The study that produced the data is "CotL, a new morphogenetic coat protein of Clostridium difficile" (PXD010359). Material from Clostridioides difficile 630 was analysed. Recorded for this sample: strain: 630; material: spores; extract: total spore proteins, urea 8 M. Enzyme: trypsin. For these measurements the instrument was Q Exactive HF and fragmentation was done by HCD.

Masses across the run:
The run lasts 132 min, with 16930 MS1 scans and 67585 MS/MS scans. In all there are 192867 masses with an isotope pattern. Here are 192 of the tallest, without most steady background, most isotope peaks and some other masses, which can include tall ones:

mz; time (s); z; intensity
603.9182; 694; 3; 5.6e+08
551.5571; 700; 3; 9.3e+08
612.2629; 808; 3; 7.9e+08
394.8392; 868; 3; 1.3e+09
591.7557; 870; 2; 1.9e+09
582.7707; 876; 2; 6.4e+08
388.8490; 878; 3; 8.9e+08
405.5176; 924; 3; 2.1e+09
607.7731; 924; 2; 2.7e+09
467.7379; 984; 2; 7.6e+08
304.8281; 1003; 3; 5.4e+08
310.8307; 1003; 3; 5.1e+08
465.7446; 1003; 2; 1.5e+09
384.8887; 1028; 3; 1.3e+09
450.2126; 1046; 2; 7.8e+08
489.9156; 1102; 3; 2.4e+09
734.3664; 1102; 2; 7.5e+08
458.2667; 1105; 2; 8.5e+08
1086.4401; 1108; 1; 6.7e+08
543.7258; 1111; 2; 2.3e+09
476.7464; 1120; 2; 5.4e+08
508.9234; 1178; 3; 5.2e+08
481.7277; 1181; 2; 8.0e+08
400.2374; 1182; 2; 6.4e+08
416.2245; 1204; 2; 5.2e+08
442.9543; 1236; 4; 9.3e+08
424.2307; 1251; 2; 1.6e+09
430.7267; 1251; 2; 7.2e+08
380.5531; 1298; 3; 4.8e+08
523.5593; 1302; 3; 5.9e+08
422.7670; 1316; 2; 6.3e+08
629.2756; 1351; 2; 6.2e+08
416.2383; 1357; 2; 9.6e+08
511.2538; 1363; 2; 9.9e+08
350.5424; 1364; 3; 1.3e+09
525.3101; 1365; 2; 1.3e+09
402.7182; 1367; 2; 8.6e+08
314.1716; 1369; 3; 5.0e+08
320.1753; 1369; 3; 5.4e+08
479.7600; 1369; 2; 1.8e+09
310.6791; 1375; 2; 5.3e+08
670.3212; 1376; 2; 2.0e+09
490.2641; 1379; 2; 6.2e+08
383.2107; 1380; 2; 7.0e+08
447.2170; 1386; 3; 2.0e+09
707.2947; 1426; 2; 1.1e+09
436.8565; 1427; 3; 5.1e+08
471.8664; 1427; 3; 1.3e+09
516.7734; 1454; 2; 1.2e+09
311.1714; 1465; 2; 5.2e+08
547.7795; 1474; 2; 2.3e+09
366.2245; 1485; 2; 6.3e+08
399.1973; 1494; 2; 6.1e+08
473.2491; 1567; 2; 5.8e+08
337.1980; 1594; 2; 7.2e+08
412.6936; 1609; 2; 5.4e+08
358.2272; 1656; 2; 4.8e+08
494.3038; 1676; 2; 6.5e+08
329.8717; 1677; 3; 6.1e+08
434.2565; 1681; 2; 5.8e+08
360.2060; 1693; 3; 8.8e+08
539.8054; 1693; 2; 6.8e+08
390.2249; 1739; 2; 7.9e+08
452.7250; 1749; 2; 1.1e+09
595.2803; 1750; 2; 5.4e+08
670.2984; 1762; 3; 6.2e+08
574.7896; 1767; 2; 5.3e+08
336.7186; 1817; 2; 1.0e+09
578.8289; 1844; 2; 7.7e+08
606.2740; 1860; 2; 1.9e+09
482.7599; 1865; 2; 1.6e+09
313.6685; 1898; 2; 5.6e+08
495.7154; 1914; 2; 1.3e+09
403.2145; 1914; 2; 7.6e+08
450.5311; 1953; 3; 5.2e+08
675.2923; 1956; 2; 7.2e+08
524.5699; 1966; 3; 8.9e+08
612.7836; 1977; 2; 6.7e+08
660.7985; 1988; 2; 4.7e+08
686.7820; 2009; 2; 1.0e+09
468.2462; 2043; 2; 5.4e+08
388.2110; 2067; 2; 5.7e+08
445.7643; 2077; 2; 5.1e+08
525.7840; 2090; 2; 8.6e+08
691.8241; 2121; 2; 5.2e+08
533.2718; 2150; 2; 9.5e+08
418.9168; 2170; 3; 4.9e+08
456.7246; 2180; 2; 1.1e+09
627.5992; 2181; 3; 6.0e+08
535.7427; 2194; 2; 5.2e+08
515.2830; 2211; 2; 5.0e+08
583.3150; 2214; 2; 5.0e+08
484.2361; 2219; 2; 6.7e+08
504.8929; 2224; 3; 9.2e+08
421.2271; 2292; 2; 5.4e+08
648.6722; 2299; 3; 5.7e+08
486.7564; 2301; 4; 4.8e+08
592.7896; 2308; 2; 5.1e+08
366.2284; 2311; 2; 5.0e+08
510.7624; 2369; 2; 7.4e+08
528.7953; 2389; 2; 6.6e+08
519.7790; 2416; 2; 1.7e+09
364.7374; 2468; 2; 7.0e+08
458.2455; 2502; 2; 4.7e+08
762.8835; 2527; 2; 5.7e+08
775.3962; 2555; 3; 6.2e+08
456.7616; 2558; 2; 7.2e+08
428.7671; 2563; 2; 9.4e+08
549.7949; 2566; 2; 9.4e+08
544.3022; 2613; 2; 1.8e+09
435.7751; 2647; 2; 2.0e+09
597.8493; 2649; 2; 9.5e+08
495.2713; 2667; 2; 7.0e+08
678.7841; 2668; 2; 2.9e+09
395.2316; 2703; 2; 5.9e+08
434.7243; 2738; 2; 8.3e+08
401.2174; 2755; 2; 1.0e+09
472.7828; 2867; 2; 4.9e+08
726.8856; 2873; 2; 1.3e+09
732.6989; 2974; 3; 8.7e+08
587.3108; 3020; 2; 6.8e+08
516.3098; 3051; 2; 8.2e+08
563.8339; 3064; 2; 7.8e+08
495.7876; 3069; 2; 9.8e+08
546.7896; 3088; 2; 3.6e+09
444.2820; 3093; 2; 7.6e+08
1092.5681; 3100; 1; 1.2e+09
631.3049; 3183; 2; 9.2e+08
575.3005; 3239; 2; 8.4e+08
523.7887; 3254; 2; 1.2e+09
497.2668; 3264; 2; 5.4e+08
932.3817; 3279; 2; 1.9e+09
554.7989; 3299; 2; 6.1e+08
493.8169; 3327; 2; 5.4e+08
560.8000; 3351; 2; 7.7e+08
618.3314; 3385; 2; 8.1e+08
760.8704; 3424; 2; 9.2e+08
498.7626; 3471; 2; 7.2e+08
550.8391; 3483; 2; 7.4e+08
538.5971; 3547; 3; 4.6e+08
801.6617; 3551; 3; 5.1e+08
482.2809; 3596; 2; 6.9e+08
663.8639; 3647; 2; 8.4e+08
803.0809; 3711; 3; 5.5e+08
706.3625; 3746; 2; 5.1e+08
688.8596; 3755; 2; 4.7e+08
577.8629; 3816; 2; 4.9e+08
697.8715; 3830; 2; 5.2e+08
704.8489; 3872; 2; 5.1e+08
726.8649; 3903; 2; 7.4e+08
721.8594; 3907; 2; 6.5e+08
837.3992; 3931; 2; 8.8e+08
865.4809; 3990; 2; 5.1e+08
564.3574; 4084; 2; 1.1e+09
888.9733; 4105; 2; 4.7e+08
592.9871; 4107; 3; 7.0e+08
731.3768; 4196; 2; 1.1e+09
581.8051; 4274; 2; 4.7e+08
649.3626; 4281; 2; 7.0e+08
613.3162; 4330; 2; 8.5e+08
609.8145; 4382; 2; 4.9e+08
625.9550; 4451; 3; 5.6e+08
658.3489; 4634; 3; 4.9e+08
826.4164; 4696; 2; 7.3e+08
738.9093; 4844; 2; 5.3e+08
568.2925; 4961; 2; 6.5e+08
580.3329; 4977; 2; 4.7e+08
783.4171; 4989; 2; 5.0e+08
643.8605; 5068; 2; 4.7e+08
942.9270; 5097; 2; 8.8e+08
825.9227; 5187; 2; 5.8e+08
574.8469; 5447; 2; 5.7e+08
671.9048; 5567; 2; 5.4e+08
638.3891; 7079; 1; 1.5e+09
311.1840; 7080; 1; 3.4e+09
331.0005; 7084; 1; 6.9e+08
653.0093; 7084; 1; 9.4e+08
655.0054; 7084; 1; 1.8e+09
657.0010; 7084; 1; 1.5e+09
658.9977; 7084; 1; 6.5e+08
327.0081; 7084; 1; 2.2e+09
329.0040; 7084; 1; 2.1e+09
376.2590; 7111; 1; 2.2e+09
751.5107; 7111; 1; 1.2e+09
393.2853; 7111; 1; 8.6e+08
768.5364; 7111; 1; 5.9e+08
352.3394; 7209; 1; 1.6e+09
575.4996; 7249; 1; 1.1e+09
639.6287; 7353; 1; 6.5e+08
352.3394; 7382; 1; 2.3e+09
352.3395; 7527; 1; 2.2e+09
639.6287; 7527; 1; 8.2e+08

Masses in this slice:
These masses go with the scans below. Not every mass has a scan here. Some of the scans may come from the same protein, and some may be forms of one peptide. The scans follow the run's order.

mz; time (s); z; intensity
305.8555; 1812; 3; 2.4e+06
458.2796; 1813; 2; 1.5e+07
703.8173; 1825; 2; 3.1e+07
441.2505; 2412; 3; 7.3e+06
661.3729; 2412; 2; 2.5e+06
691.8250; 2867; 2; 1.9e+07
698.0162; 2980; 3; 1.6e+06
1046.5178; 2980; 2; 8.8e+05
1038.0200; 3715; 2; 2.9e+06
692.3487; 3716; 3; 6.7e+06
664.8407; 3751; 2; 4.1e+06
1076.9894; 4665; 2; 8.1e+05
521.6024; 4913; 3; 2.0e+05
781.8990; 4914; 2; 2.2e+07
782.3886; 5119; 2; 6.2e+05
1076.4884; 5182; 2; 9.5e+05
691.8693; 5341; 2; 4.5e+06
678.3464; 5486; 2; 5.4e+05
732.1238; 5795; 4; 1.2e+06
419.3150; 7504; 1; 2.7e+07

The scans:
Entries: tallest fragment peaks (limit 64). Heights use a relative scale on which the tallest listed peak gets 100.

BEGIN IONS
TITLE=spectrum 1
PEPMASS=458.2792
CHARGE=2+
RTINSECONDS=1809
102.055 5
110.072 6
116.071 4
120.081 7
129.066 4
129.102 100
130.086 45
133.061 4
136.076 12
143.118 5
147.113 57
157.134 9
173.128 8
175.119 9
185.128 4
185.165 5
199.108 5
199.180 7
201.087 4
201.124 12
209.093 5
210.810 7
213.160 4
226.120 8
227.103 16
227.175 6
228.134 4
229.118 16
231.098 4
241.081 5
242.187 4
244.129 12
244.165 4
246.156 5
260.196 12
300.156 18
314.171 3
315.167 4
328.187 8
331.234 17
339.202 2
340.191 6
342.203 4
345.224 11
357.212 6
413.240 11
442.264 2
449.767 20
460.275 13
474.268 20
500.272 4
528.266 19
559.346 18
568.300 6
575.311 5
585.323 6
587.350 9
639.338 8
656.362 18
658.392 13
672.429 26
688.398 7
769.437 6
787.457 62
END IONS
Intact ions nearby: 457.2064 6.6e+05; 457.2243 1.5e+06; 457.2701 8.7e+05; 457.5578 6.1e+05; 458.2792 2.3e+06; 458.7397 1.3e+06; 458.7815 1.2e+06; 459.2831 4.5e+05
Putative peptide: KDIVEAIK
Est. probability: 99%
Fragment assignments:
102.055 Imm-E
129.102 y(1)-H2O
130.086 y(1)-NH3
147.113 y(1)
157.134 int(AI-CO)
185.128 int(AI)
185.165 int(IV-CO)
201.087 int(EA)
201.124 int(DI-CO)
213.160 int(IV)
226.120 b(2)-H2O
227.103 b(2)-NH3
229.118 int(DI)
242.187 y(2)-H2O
244.129 b(2)
260.196 y(2)
300.156 int(VEA)
314.171 int(EAI)
328.187 int(DIV)
331.234 y(3)
339.202 b(3)-H2O
340.191 b(3)-NH3
342.203 int(IVE)
357.212 b(3)
413.240 int(IVEA)
442.264 y(4)-H2O
449.767 parent-NH3²⁺
460.275 y(4)
559.346 y(5)
568.300 b(5)-NH3
585.323 b(5)
639.338 b(6)-NH3
656.362 b(6)
672.429 y(6)
769.437 b(7)
787.457 y(7)
Looks chimeric with: EEALEVAR (2+, m/z 458.74): y(1) 175.119, y(2) 246.156, y(3) 345.224, y(4) 474.268, y(5) 587.350, y(6) 658.392

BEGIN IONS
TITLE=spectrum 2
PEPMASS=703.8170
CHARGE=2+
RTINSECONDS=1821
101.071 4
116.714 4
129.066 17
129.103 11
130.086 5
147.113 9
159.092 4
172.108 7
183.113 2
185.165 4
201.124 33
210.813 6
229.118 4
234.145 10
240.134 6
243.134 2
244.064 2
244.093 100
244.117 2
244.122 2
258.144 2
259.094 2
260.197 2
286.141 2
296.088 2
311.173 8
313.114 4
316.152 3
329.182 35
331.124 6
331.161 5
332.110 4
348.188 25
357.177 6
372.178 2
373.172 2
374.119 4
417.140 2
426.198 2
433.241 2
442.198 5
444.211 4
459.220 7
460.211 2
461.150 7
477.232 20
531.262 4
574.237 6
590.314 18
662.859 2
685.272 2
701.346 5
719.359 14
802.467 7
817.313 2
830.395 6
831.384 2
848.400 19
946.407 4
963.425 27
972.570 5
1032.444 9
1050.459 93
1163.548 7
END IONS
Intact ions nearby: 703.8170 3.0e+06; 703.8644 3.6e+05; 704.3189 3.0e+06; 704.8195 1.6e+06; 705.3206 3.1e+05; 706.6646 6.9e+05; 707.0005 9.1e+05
Putative peptide: AGDISDEELENSK
Est. probability: 99%
Fragment assignments:
101.071 a(2)
129.066 b(2)
129.103 y(1)-H2O
130.086 y(1)-NH3
147.113 y(1)
183.113 int(IS-H2O)
201.124 int(IS)
229.118 int(DI)
234.145 y(2)
243.134 int(EL)
244.093 b(3)
259.094 int(EE)
286.141 int(GDI)
313.114 int(ENS-H2O)
316.152 int(DIS)
329.182 a(4)
331.124 int(ENS)
331.161 y(3)-NH3
332.110 int(SDE)
348.188 y(3)
357.177 b(4)
372.178 int(EEL)
373.172 int(GDIS)
374.119 int(DEE)
426.198 b(5)-H2O
444.211 b(5)
459.220 y(4)-H2O
461.150 int(SDEE)
477.232 y(4)
590.314 y(5)
701.346 y(6)-H2O
719.359 y(6)
830.395 y(7)-H2O
848.400 y(7)
946.407 y(8)-NH3
963.425 y(8)
1032.444 y(9)-H2O
1050.459 y(9)
1163.548 y(10)

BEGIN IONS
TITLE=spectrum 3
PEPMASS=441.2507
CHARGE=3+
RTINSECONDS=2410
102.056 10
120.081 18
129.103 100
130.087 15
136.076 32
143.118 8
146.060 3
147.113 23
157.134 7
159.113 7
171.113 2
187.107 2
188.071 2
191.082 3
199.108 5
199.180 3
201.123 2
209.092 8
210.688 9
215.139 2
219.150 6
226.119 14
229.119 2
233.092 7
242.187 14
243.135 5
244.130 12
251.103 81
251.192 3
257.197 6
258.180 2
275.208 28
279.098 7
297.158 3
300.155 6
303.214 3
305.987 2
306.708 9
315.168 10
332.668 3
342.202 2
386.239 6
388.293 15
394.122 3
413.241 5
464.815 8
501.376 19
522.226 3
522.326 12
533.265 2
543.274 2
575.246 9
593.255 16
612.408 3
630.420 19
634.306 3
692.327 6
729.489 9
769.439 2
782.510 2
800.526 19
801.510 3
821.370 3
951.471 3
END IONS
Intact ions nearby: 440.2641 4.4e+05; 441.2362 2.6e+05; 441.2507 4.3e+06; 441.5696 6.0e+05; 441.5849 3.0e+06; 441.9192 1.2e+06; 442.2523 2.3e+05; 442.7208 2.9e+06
Putative peptide: DYDKAVELIKK
Est. probability: 99%
Fragment assignments:
102.056 Imm-E
129.103 y(1)-H2O
130.087 y(1)-NH3
136.076 Imm-Y
143.118 int(AV-CO)
147.113 y(1)
171.113 int(AV)
201.123 int(VE-CO)
215.139 int(EL-CO)
229.119 int(VE)
242.187 int(IK)
243.135 int(EL)
244.130 int(DK)
251.103 a(2)
251.192 y(4)²⁺
257.197 y(2)-H2O
258.180 y(2)-NH3
275.208 y(2)
279.098 b(2)
300.155 int(AVE)
306.708 y(5)-H2O²⁺
315.168 int(DKA)
342.202 int(VEL)
388.293 y(3)
394.122 b(3)
413.241 int(AVEL)
464.815 y(8)²⁺
501.376 y(4)
522.226 b(4)
522.326 y(9)²⁺
575.246 b(5)-H2O
593.255 b(5)
612.408 y(5)-H2O
630.420 y(5)
692.327 b(6)
729.489 y(6)
782.510 y(7)-H2O
800.526 y(7)
821.370 b(7)

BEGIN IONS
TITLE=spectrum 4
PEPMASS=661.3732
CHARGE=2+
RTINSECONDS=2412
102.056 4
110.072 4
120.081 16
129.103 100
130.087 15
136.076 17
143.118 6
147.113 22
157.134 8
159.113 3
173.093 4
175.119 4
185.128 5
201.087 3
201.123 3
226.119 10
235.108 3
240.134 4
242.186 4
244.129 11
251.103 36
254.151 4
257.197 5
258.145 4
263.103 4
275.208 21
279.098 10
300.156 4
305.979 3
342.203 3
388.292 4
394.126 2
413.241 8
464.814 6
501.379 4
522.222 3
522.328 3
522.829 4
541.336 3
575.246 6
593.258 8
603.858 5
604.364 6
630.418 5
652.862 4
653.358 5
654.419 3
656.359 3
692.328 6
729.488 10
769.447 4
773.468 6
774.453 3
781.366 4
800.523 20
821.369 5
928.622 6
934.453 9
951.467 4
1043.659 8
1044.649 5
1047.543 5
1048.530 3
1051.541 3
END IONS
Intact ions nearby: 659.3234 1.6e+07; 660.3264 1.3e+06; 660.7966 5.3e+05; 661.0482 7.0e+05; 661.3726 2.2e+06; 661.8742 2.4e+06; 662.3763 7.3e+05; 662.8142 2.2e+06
The same neutral mass as scan 3, at another charge and at about the same time. The peaks in common include scan 3's y(2), y(3), y(4), y(5), y(6), y(7), y(8)²⁺ and y(9)²⁺.
Putative peptide: DYDKAVELIKK
Est. probability: 99%
Fragment assignments:
102.056 Imm-E
129.103 y(1)-H2O
130.087 y(1)-NH3
136.076 Imm-Y
147.113 y(1)
242.186 int(IK)
244.129 int(DK)
251.103 a(2)
257.197 y(2)-H2O
275.208 y(2)
279.098 b(2)
300.156 int(AVE)
342.203 int(VEL)
388.292 y(3)
394.126 b(3)
413.241 int(AVEL)
464.814 y(8)²⁺
501.379 y(4)
522.222 b(4)
522.328 y(9)²⁺
575.246 b(5)-H2O
593.258 b(5)
603.858 y(10)²⁺
604.364 y(10)²⁺ iso1
630.418 y(5)
652.862 parent-NH3²⁺
653.358 parent-NH3²⁺ iso1
692.328 b(6)
729.488 y(6)
800.523 y(7)
821.369 b(7)
928.622 y(8)
934.453 b(8)
1043.659 y(9)
1047.543 b(9)

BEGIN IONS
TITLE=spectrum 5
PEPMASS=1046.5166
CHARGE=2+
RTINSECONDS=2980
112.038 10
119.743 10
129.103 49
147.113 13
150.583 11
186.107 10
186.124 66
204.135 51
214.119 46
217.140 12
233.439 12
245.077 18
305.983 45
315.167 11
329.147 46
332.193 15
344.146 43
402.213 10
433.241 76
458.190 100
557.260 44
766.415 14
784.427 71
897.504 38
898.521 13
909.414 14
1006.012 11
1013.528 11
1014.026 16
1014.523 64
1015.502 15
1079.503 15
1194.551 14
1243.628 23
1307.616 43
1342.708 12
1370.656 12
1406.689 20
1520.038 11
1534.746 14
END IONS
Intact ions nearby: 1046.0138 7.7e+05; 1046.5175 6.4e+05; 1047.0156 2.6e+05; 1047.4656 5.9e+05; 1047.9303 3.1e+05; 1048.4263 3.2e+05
Putative peptide: NVDEVKVIDEQM(+15.99)EITQGK picked at isotope +1
Est. probability: 99%
Fragment assignments:
129.103 y(1)-H2O
147.113 y(1)
186.124 a(2)
204.135 y(2)
214.119 b(2)
245.077 int(DE)
315.167 y(3)-NH3
329.147 b(3)
332.193 y(3)
344.146 int(VDE)
433.241 y(4)
458.190 b(4)
557.260 b(5)
766.415 b(7)-H2O
784.427 b(7)
897.504 b(8)
1014.026 parent-CH4SO²⁺
1014.523 parent-CH4SO²⁺ iso1
1015.502 y(9)-CH4SO
1079.503 y(9)
1194.551 y(10)
1243.628 y(11)-CH4SO
1307.616 y(11)
1406.689 y(12)

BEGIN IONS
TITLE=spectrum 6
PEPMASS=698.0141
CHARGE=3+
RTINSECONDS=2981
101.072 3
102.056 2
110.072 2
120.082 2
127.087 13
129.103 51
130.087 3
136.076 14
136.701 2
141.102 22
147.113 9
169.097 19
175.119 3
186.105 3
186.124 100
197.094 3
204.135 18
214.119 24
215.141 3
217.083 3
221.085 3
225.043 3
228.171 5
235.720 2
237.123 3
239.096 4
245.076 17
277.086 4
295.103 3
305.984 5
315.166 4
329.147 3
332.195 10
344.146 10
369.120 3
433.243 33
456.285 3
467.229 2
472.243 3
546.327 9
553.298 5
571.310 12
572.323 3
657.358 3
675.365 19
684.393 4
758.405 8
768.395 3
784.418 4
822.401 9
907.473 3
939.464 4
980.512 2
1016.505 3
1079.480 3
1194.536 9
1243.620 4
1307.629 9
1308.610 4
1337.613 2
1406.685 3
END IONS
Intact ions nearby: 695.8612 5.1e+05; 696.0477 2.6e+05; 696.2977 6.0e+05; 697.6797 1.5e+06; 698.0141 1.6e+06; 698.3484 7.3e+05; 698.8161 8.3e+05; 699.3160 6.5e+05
Putative peptide: NVDEVKVIDEQM(+15.99)EITQGK picked at isotope +1
Est. probability: 99%
Fragment assignments:
101.072 Imm-Q
102.056 Imm-E
129.103 y(1)-H2O
130.087 y(1)-NH3
147.113 y(1)
186.124 a(2)
197.094 b(2)-NH3
204.135 y(2)
214.119 b(2)
215.141 int(IT)
217.083 int(DE-CO)
228.171 int(VK)
245.076 int(DE)
277.086 int(M(+15.99)E)
315.166 y(3)-NH3
329.147 b(3)
332.195 y(3)
344.146 int(VDE)
433.243 y(4)
456.285 int(EVKV)
467.229 y(8)-NH3²⁺
472.243 int(DEVK)
546.327 y(5)
657.358 y(6)-H2O
675.365 y(6)
758.405 y(7)-CH4SO
784.418 b(7)
822.401 y(7)
939.464 y(16)²⁺
1194.536 y(10)
1243.620 y(11)-CH4SO
1307.629 y(11)
1406.685 y(12)

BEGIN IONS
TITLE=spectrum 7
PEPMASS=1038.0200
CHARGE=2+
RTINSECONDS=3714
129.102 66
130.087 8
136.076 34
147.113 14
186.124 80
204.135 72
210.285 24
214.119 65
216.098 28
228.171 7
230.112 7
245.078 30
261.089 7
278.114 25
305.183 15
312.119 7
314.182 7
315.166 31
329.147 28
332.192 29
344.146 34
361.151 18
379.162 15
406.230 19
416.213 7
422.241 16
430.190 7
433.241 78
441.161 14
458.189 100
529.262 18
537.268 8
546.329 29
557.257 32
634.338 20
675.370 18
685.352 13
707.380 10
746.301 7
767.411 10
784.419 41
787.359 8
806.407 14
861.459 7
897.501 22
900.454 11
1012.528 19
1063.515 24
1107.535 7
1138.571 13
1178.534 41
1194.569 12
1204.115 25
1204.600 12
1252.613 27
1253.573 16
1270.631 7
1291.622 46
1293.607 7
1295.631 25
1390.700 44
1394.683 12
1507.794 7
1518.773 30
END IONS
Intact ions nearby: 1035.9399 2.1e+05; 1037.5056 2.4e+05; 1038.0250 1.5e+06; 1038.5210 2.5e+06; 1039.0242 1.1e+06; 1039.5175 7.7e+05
Putative peptide: NVDEVKVIDEQMEITQGK
Est. probability: 99%
Fragment assignments:
129.102 y(1)-H2O
130.087 y(1)-NH3
147.113 y(1)
186.124 a(2)
204.135 y(2)
214.119 b(2)
228.171 int(VK)
230.112 int(TQ)
245.078 int(DE)
261.089 int(ME)
312.119 b(3)-NH3
314.182 y(3)-H2O
315.166 y(3)-NH3
329.147 b(3)
332.192 y(3)
344.146 int(VDE)
416.213 y(4)-NH3
433.241 y(4)
441.161 b(4)-NH3
458.189 b(4)
529.262 a(5)
546.329 y(5)
557.257 b(5)
675.370 y(6)
685.352 b(6)
784.419 b(7)
806.407 y(7)
897.501 b(8)
1012.528 b(9)
1063.515 y(9)
1178.534 y(10)
1252.613 b(11)-NH3
1291.622 y(11)
1390.700 y(12)
1518.773 y(13)

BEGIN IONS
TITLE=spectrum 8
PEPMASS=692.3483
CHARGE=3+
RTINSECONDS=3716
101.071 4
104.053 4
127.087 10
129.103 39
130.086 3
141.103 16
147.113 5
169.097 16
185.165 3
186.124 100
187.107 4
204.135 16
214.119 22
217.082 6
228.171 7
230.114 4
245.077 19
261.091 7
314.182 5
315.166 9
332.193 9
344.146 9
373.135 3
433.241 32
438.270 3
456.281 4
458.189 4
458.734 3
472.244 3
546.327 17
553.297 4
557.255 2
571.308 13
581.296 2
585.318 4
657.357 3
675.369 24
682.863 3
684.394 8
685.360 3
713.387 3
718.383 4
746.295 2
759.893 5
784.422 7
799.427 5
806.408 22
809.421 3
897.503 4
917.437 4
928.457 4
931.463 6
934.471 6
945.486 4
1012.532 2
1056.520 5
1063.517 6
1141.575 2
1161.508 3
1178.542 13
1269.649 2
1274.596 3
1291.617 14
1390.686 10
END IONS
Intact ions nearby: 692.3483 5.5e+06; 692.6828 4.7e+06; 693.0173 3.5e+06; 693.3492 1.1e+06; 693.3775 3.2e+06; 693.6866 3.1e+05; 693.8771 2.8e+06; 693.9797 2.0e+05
The same neutral mass as scan 7, at another charge and at about the same time. The peaks in common include that scan's y(4), y(5), y(6), y(7), y(9), y(10), y(11) and y(12).
Putative peptide: NVDEVKVIDEQMEITQGK
Est. probability: 99%
Fragment assignments:
101.071 Imm-Q
104.053 Imm-M
129.103 y(1)-H2O
130.086 y(1)-NH3
147.113 y(1)
186.124 a(2)
187.107 y(2)-NH3
204.135 y(2)
214.119 b(2)
217.082 int(DE-CO)
228.171 int(VK)
230.114 int(TQ)
245.077 int(DE)
261.091 int(ME)
314.182 y(3)-H2O
315.166 y(3)-NH3
332.193 y(3)
344.146 int(VDE)
373.135 int(DEQ)
433.241 y(4)
456.281 int(EVKV)
458.189 b(4)
458.734 y(8)-H2O²⁺
472.244 int(DEVK)
546.327 y(5)
557.255 b(5)
657.357 y(6)-H2O
675.369 y(6)
685.360 b(6)
759.893 y(13)²⁺
784.422 b(7)
806.408 y(7)
809.421 y(14)²⁺
897.503 b(8)
917.437 y(8)-NH3
931.463 y(16)²⁺
934.471 y(8)
1012.532 b(9)
1063.517 y(9)
1141.575 b(10)
1161.508 y(10)-NH3
1178.542 y(10)
1269.649 b(11)
1274.596 y(11)-NH3
1291.617 y(11)
1390.686 y(12)

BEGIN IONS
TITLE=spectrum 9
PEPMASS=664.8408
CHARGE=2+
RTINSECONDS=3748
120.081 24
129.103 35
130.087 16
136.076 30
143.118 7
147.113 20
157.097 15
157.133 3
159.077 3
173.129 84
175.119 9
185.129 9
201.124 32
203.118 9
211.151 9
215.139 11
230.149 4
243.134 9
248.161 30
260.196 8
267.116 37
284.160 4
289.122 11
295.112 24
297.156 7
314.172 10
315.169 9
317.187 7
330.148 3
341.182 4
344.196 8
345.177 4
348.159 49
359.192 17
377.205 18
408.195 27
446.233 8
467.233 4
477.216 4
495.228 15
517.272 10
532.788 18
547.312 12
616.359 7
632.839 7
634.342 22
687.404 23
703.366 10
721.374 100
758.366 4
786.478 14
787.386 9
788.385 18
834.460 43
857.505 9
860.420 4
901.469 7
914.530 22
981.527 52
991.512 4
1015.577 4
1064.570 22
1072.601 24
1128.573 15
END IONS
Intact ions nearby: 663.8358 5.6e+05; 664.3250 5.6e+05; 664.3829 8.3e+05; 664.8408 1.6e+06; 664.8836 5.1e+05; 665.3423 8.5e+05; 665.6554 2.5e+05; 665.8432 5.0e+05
Putative peptide: SIM(+15.99)FISSGIETK
Est. probability: 99%
Fragment assignments:
120.081 Imm-F
129.103 y(1)-H2O
130.087 y(1)-NH3
147.113 y(1)
173.129 a(2)
201.124 b(2)
215.139 int(IE-CO)
230.149 y(2)-H2O
243.134 int(IE)
248.161 y(2)
267.116 int(M(+15.99)F-CO)
284.160 b(3)-CH4SO
295.112 int(M(+15.99)F)
330.148 b(3)-H2O
345.177 int(ISSG)
348.159 b(3)
359.192 y(3)-H2O
377.205 y(3)
408.195 int(IM(+15.99)F)
467.233 a(4)
477.216 b(4)-H2O
495.228 b(4)
547.312 y(5)
634.342 y(6)
703.366 y(7)-H2O
721.374 y(7)
834.460 y(8)
981.527 y(9)
1064.570 y(10)-CH4SO
1128.573 y(10)

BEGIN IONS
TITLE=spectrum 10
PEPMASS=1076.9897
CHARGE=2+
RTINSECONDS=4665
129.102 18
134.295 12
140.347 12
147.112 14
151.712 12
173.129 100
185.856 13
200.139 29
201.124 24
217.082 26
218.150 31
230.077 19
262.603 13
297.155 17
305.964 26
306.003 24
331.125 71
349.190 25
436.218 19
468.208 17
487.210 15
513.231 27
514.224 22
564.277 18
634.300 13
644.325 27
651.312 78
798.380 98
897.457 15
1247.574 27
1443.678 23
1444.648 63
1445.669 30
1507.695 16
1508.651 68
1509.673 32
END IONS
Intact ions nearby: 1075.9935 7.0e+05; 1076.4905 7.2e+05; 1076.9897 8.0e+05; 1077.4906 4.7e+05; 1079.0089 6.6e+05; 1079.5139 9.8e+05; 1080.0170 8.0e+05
Putative peptide: SITDNIGGM(+15.99)SDFVFSQSMAK picked at isotope +2
Est. probability: 99%
Fragment assignments:
129.102 y(1)-H2O
147.112 y(1)
173.129 a(2)
200.139 y(2)-H2O
201.124 b(2)
217.082 int(TD)
218.150 y(2)
230.077 int(DN)
331.125 int(TDN)
349.190 y(3)
436.218 y(4)
513.231 b(5)-H2O
514.224 b(5)-NH3
564.277 y(5)
644.325 b(6)
651.312 y(6)
798.380 y(7)
897.457 y(8)

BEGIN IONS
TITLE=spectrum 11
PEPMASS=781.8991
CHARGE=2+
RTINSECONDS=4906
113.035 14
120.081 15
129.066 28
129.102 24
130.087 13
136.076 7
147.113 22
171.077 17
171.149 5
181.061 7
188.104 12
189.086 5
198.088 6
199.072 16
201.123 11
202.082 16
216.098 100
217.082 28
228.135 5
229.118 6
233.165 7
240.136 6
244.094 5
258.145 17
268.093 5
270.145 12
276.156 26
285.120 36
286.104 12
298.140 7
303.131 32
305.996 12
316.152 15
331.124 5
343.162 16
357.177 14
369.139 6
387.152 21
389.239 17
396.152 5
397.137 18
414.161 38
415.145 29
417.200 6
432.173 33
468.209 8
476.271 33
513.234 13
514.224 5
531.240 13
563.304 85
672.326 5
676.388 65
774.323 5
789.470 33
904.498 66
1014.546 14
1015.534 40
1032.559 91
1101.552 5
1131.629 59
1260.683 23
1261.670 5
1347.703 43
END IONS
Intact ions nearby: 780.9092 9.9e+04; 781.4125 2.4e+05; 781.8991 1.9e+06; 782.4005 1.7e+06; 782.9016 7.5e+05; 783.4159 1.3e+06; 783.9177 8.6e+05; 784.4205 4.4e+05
Putative peptide: TNSEVQDIISSIEK
Est. probability: 99%
Fragment assignments:
129.102 y(1)-H2O
130.087 y(1)-NH3
147.113 y(1)
188.104 a(2)
189.086 int(SE-CO)
198.088 b(2)-H2O
199.072 b(2)-NH3
201.123 int(IS)
202.082 int(NS)
216.098 b(2)
217.082 int(SE)
228.135 int(VQ)
229.118 int(EV)
244.094 int(QD)
258.145 y(2)-H2O
276.156 y(2)
285.120 b(3)-H2O
286.104 b(3)-NH3
298.140 int(SEV-H2O)
303.131 b(3)
316.152 int(SEV)
331.124 int(NSE)
343.162 int(VQD)
357.177 int(EVQ)
389.239 y(3)
414.161 b(4)-H2O
415.145 b(4)-NH3
417.200 int(SSIE)
432.173 b(4)
476.271 y(4)
513.234 b(5)-H2O
531.240 b(5)
563.304 y(5)
676.388 y(6)
774.323 b(7)
789.470 y(7)
904.498 y(8)
1014.546 y(9)-H2O
1015.534 y(9)-NH3
1032.559 y(9)
1131.629 y(10)
1347.703 y(12)

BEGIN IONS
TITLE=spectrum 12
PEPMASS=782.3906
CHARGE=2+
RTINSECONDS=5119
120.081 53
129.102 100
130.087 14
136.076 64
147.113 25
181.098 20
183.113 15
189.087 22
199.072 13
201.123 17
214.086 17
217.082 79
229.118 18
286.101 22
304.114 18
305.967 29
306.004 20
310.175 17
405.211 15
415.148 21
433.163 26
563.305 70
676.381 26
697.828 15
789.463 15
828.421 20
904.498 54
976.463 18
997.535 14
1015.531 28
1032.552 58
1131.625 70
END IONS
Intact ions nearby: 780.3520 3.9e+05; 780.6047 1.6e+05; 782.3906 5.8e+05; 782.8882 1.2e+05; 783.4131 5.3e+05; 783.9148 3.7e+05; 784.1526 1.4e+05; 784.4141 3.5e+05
Against scan 11, this peptide measures about 0.98 Da heavier. Recurring here: scan 11's y(1), y(5), y(6), y(7), y(8), y(9) and y(10). Moved by the same mass: scan 11's b(2) to 217.082, b(3) to 304.114, b(4) to 433.163.
Putative peptide: TN(+0.98)SEVQDIISSIEK
Est. probability: 98%
Fragment assignments:
129.102 y(1)-H2O
130.087 y(1)-NH3
147.113 y(1)
183.113 int(IS-H2O)
189.087 a(2)
199.072 b(2)-H2O
201.123 int(IS)
217.082 b(2)
229.118 int(EV)
286.101 b(3)-H2O
304.114 b(3)
415.148 b(4)-H2O
433.163 b(4)
563.305 y(5)
676.381 y(6)
789.463 y(7)
904.498 y(8)
1015.531 y(9)-NH3
1032.552 y(9)
1131.625 y(10)

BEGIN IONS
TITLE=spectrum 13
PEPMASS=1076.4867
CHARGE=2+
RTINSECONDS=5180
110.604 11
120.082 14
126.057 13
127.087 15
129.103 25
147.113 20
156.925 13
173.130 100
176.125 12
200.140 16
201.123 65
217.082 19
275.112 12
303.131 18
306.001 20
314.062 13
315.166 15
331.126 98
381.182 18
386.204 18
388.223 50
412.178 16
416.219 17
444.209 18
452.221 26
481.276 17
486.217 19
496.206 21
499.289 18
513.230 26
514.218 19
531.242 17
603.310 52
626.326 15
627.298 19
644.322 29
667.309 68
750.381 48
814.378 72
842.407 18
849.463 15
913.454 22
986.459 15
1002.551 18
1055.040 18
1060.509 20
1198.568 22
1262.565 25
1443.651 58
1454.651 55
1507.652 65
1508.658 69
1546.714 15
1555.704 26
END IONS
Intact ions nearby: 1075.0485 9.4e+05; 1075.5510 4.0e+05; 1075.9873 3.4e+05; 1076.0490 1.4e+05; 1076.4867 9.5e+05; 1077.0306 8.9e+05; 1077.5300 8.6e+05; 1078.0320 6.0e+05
Putative peptide: SITDNIGGMSDFVFSQSM(+15.99)AK picked at isotope +1
Est. probability: 99%
Fragment assignments:
120.082 Imm-F
129.103 y(1)-H2O
147.113 y(1)
173.130 a(2)
200.140 y(2)-H2O
201.123 b(2)
303.131 int(SQS)
331.126 int(TDN)
444.209 int(ITDN)
452.221 y(4)
513.230 b(5)-H2O
514.218 b(5)-NH3
531.242 b(5)
603.310 y(6)-CH4SO
626.326 b(6)-H2O
627.298 b(6)-NH3
644.322 b(6)
667.309 y(6)
750.381 y(7)-CH4SO
814.378 y(7)
913.454 y(8)
1060.509 y(9)
1198.568 y(11)-CH4SO
1262.565 y(11)
1443.651 y(14)-CH4SO
1507.652 y(14)
1508.658 y(14) iso1

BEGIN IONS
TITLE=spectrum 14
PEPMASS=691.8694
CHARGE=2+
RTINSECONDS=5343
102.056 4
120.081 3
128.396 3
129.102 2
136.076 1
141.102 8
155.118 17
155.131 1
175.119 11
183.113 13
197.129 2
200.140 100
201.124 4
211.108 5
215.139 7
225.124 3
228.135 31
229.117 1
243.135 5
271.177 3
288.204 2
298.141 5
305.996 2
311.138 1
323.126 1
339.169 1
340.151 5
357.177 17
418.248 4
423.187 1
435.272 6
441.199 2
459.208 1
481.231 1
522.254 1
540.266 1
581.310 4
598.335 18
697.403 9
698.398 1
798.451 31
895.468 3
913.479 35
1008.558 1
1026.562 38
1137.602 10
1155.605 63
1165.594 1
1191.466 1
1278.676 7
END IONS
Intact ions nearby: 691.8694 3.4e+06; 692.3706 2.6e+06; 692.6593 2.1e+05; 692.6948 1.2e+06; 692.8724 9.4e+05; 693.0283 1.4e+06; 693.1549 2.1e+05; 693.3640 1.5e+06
Putative peptide: NIELDTVYFLR
Est. probability: 99%
Fragment assignments:
102.056 Imm-E
120.081 Imm-F
136.076 Imm-Y
175.119 y(1)
183.113 int(TV-H2O)
200.140 a(2)
201.124 int(TV)
211.108 b(2)-NH3
215.139 int(IE-CO)
225.124 int(IE-H2O)
228.135 b(2)
229.117 int(LD)
243.135 int(IE)
271.177 y(2)-NH3
288.204 y(2)
311.138 int(YF)
339.169 b(3)-H2O
340.151 b(3)-NH3
357.177 b(3)
418.248 y(3)-NH3
435.272 y(3)
459.208 int(ELDT)
581.310 y(4)-NH3
598.335 y(4)
697.403 y(5)
798.451 y(6)
895.468 y(7)-H2O
913.479 y(7)
1008.558 y(8)-H2O
1026.562 y(8)
1137.602 y(9)-H2O
1155.605 y(9)

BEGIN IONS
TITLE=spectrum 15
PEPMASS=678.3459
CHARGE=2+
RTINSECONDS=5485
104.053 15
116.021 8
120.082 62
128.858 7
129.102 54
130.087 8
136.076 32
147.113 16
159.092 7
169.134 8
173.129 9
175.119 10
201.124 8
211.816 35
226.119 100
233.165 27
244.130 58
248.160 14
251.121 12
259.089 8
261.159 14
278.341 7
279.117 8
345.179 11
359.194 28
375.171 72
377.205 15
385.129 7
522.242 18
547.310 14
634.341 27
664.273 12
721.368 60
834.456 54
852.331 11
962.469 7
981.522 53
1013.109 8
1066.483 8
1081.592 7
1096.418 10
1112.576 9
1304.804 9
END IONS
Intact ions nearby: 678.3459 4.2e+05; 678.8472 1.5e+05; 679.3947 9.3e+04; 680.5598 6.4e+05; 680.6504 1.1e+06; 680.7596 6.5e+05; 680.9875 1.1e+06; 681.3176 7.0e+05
Relative to scan 9, the neutral mass is about 27.01 Da heavier. The peaks in common include that scan's y(1), y(2), y(3), y(5), y(6), y(7), y(8) and y(9). Shifted by that mass: that scan's b(3) to 375.171, b(4) to 522.242.
Putative peptide: (+43.01)-SIMFISSGIETK
Est. probability: 90%
Fragment assignments:
104.053 Imm-M
120.082 Imm-F
129.102 y(1)-H2O
130.087 y(1)-NH3
147.113 y(1)
173.129 int(IS-CO)
201.124 int(IS)
226.119 b(2)-H2O
233.165 int(FI-CO)
244.130 b(2)
248.160 y(2)
251.121 int(MF-CO)
261.159 int(FI)
279.117 int(MF)
345.179 int(ISSG)
359.194 y(3)-H2O
375.171 b(3)
377.205 y(3)
522.242 b(4)
547.310 y(5)
634.341 y(6)
721.368 y(7)
834.456 y(8)
981.522 y(9)
1112.576 y(10)

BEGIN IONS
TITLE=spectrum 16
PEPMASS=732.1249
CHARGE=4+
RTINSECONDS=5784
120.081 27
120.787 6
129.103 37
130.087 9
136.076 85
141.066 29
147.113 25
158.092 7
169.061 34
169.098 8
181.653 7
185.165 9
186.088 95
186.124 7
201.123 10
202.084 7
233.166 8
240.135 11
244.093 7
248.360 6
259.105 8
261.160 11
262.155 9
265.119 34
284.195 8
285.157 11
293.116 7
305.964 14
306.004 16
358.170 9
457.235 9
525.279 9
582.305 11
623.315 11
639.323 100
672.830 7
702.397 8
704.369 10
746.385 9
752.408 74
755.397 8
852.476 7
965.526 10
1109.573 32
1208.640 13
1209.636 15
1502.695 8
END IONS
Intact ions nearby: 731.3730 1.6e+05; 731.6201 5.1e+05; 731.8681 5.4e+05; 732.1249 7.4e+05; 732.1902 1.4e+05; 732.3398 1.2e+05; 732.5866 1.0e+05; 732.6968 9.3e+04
Putative peptide: ANVDYADIDKYYALVVGSNVLGGGPHSK picked at isotope +3
Est. probability: 90%
Fragment assignments:
129.103 y(1)-H2O
130.087 y(1)-NH3
136.076 Imm-Y
147.113 y(1)
158.092 a(2)
169.061 b(2)-NH3
186.088 b(2)
202.084 int(SN)
259.105 int(GSN)
284.195 int(ALV)
285.157 b(3)
358.170 int(VGSN)
525.279 y(5)
582.305 y(6)
639.323 y(7)
752.408 y(8)
965.526 y(10)
1109.573 y(12)
1208.640 y(13)
1209.636 y(13) iso1
1502.695 b(13)

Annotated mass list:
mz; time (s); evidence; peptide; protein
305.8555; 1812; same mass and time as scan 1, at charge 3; KDIVEAIK; Peptidase, M16 family (Q182Z5)
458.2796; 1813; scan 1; KDIVEAIK; Peptidase, M16 family (Q182Z5)
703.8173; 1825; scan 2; AGDISDEELENSK; Peptidase, M16 family (Q182Z5)
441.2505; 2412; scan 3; DYDKAVELIKK; Peptidase, M16 family (Q182Z5)
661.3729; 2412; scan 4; DYDKAVELIKK; Peptidase, M16 family (Q182Z5)
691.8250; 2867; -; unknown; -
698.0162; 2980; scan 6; NVDEVKVIDEQM(+15.99)EITQGK picked at isotope +1; Peptidase, M16 family (Q182Z5)
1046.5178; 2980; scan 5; NVDEVKVIDEQM(+15.99)EITQGK picked at isotope +1; Peptidase, M16 family (Q182Z5)
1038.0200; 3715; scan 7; NVDEVKVIDEQMEITQGK; Peptidase, M16 family (Q182Z5)
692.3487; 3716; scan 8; NVDEVKVIDEQMEITQGK; Peptidase, M16 family (Q182Z5)
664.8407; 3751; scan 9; SIM(+15.99)FISSGIETK; Peptidase, M16 family (Q182Z5)
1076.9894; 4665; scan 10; SITDNIGGM(+15.99)SDFVFSQSMAK picked at isotope +2; Peptidase, M16 family (Q182Z5)
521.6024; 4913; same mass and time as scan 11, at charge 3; TNSEVQDIISSIEK; Peptidase, M16 family (Q182Z5)
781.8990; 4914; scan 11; TNSEVQDIISSIEK; Peptidase, M16 family (Q182Z5)
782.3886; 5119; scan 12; TN(+0.98)SEVQDIISSIEK; Peptidase, M16 family (Q182Z5)
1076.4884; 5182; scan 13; SITDNIGGMSDFVFSQSM(+15.99)AK picked at isotope +1; Peptidase, M16 family (Q182Z5)
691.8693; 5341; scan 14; NIELDTVYFLR; Peptidase, M16 family (Q182Z5)
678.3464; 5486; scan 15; (+43.01)-SIMFISSGIETK; Peptidase, M16 family (Q182Z5)
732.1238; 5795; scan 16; ANVDYADIDKYYALVVGSNVLGGGPHSK picked at isotope +3; Peptidase, M16 family (Q182Z5)
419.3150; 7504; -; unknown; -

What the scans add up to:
- Scans 1, 2, 3, 4, 5, 6, 7, 8, 9, 10, 11, 12, 13, 14, 15 and 16: 9 peptides of Peptidase, M16 family (CD630_26610, Q182Z5). These scans cover residues 240-257, 264-291, 315-337, 344-356, 365-398 and 402-420 of its 421 residues.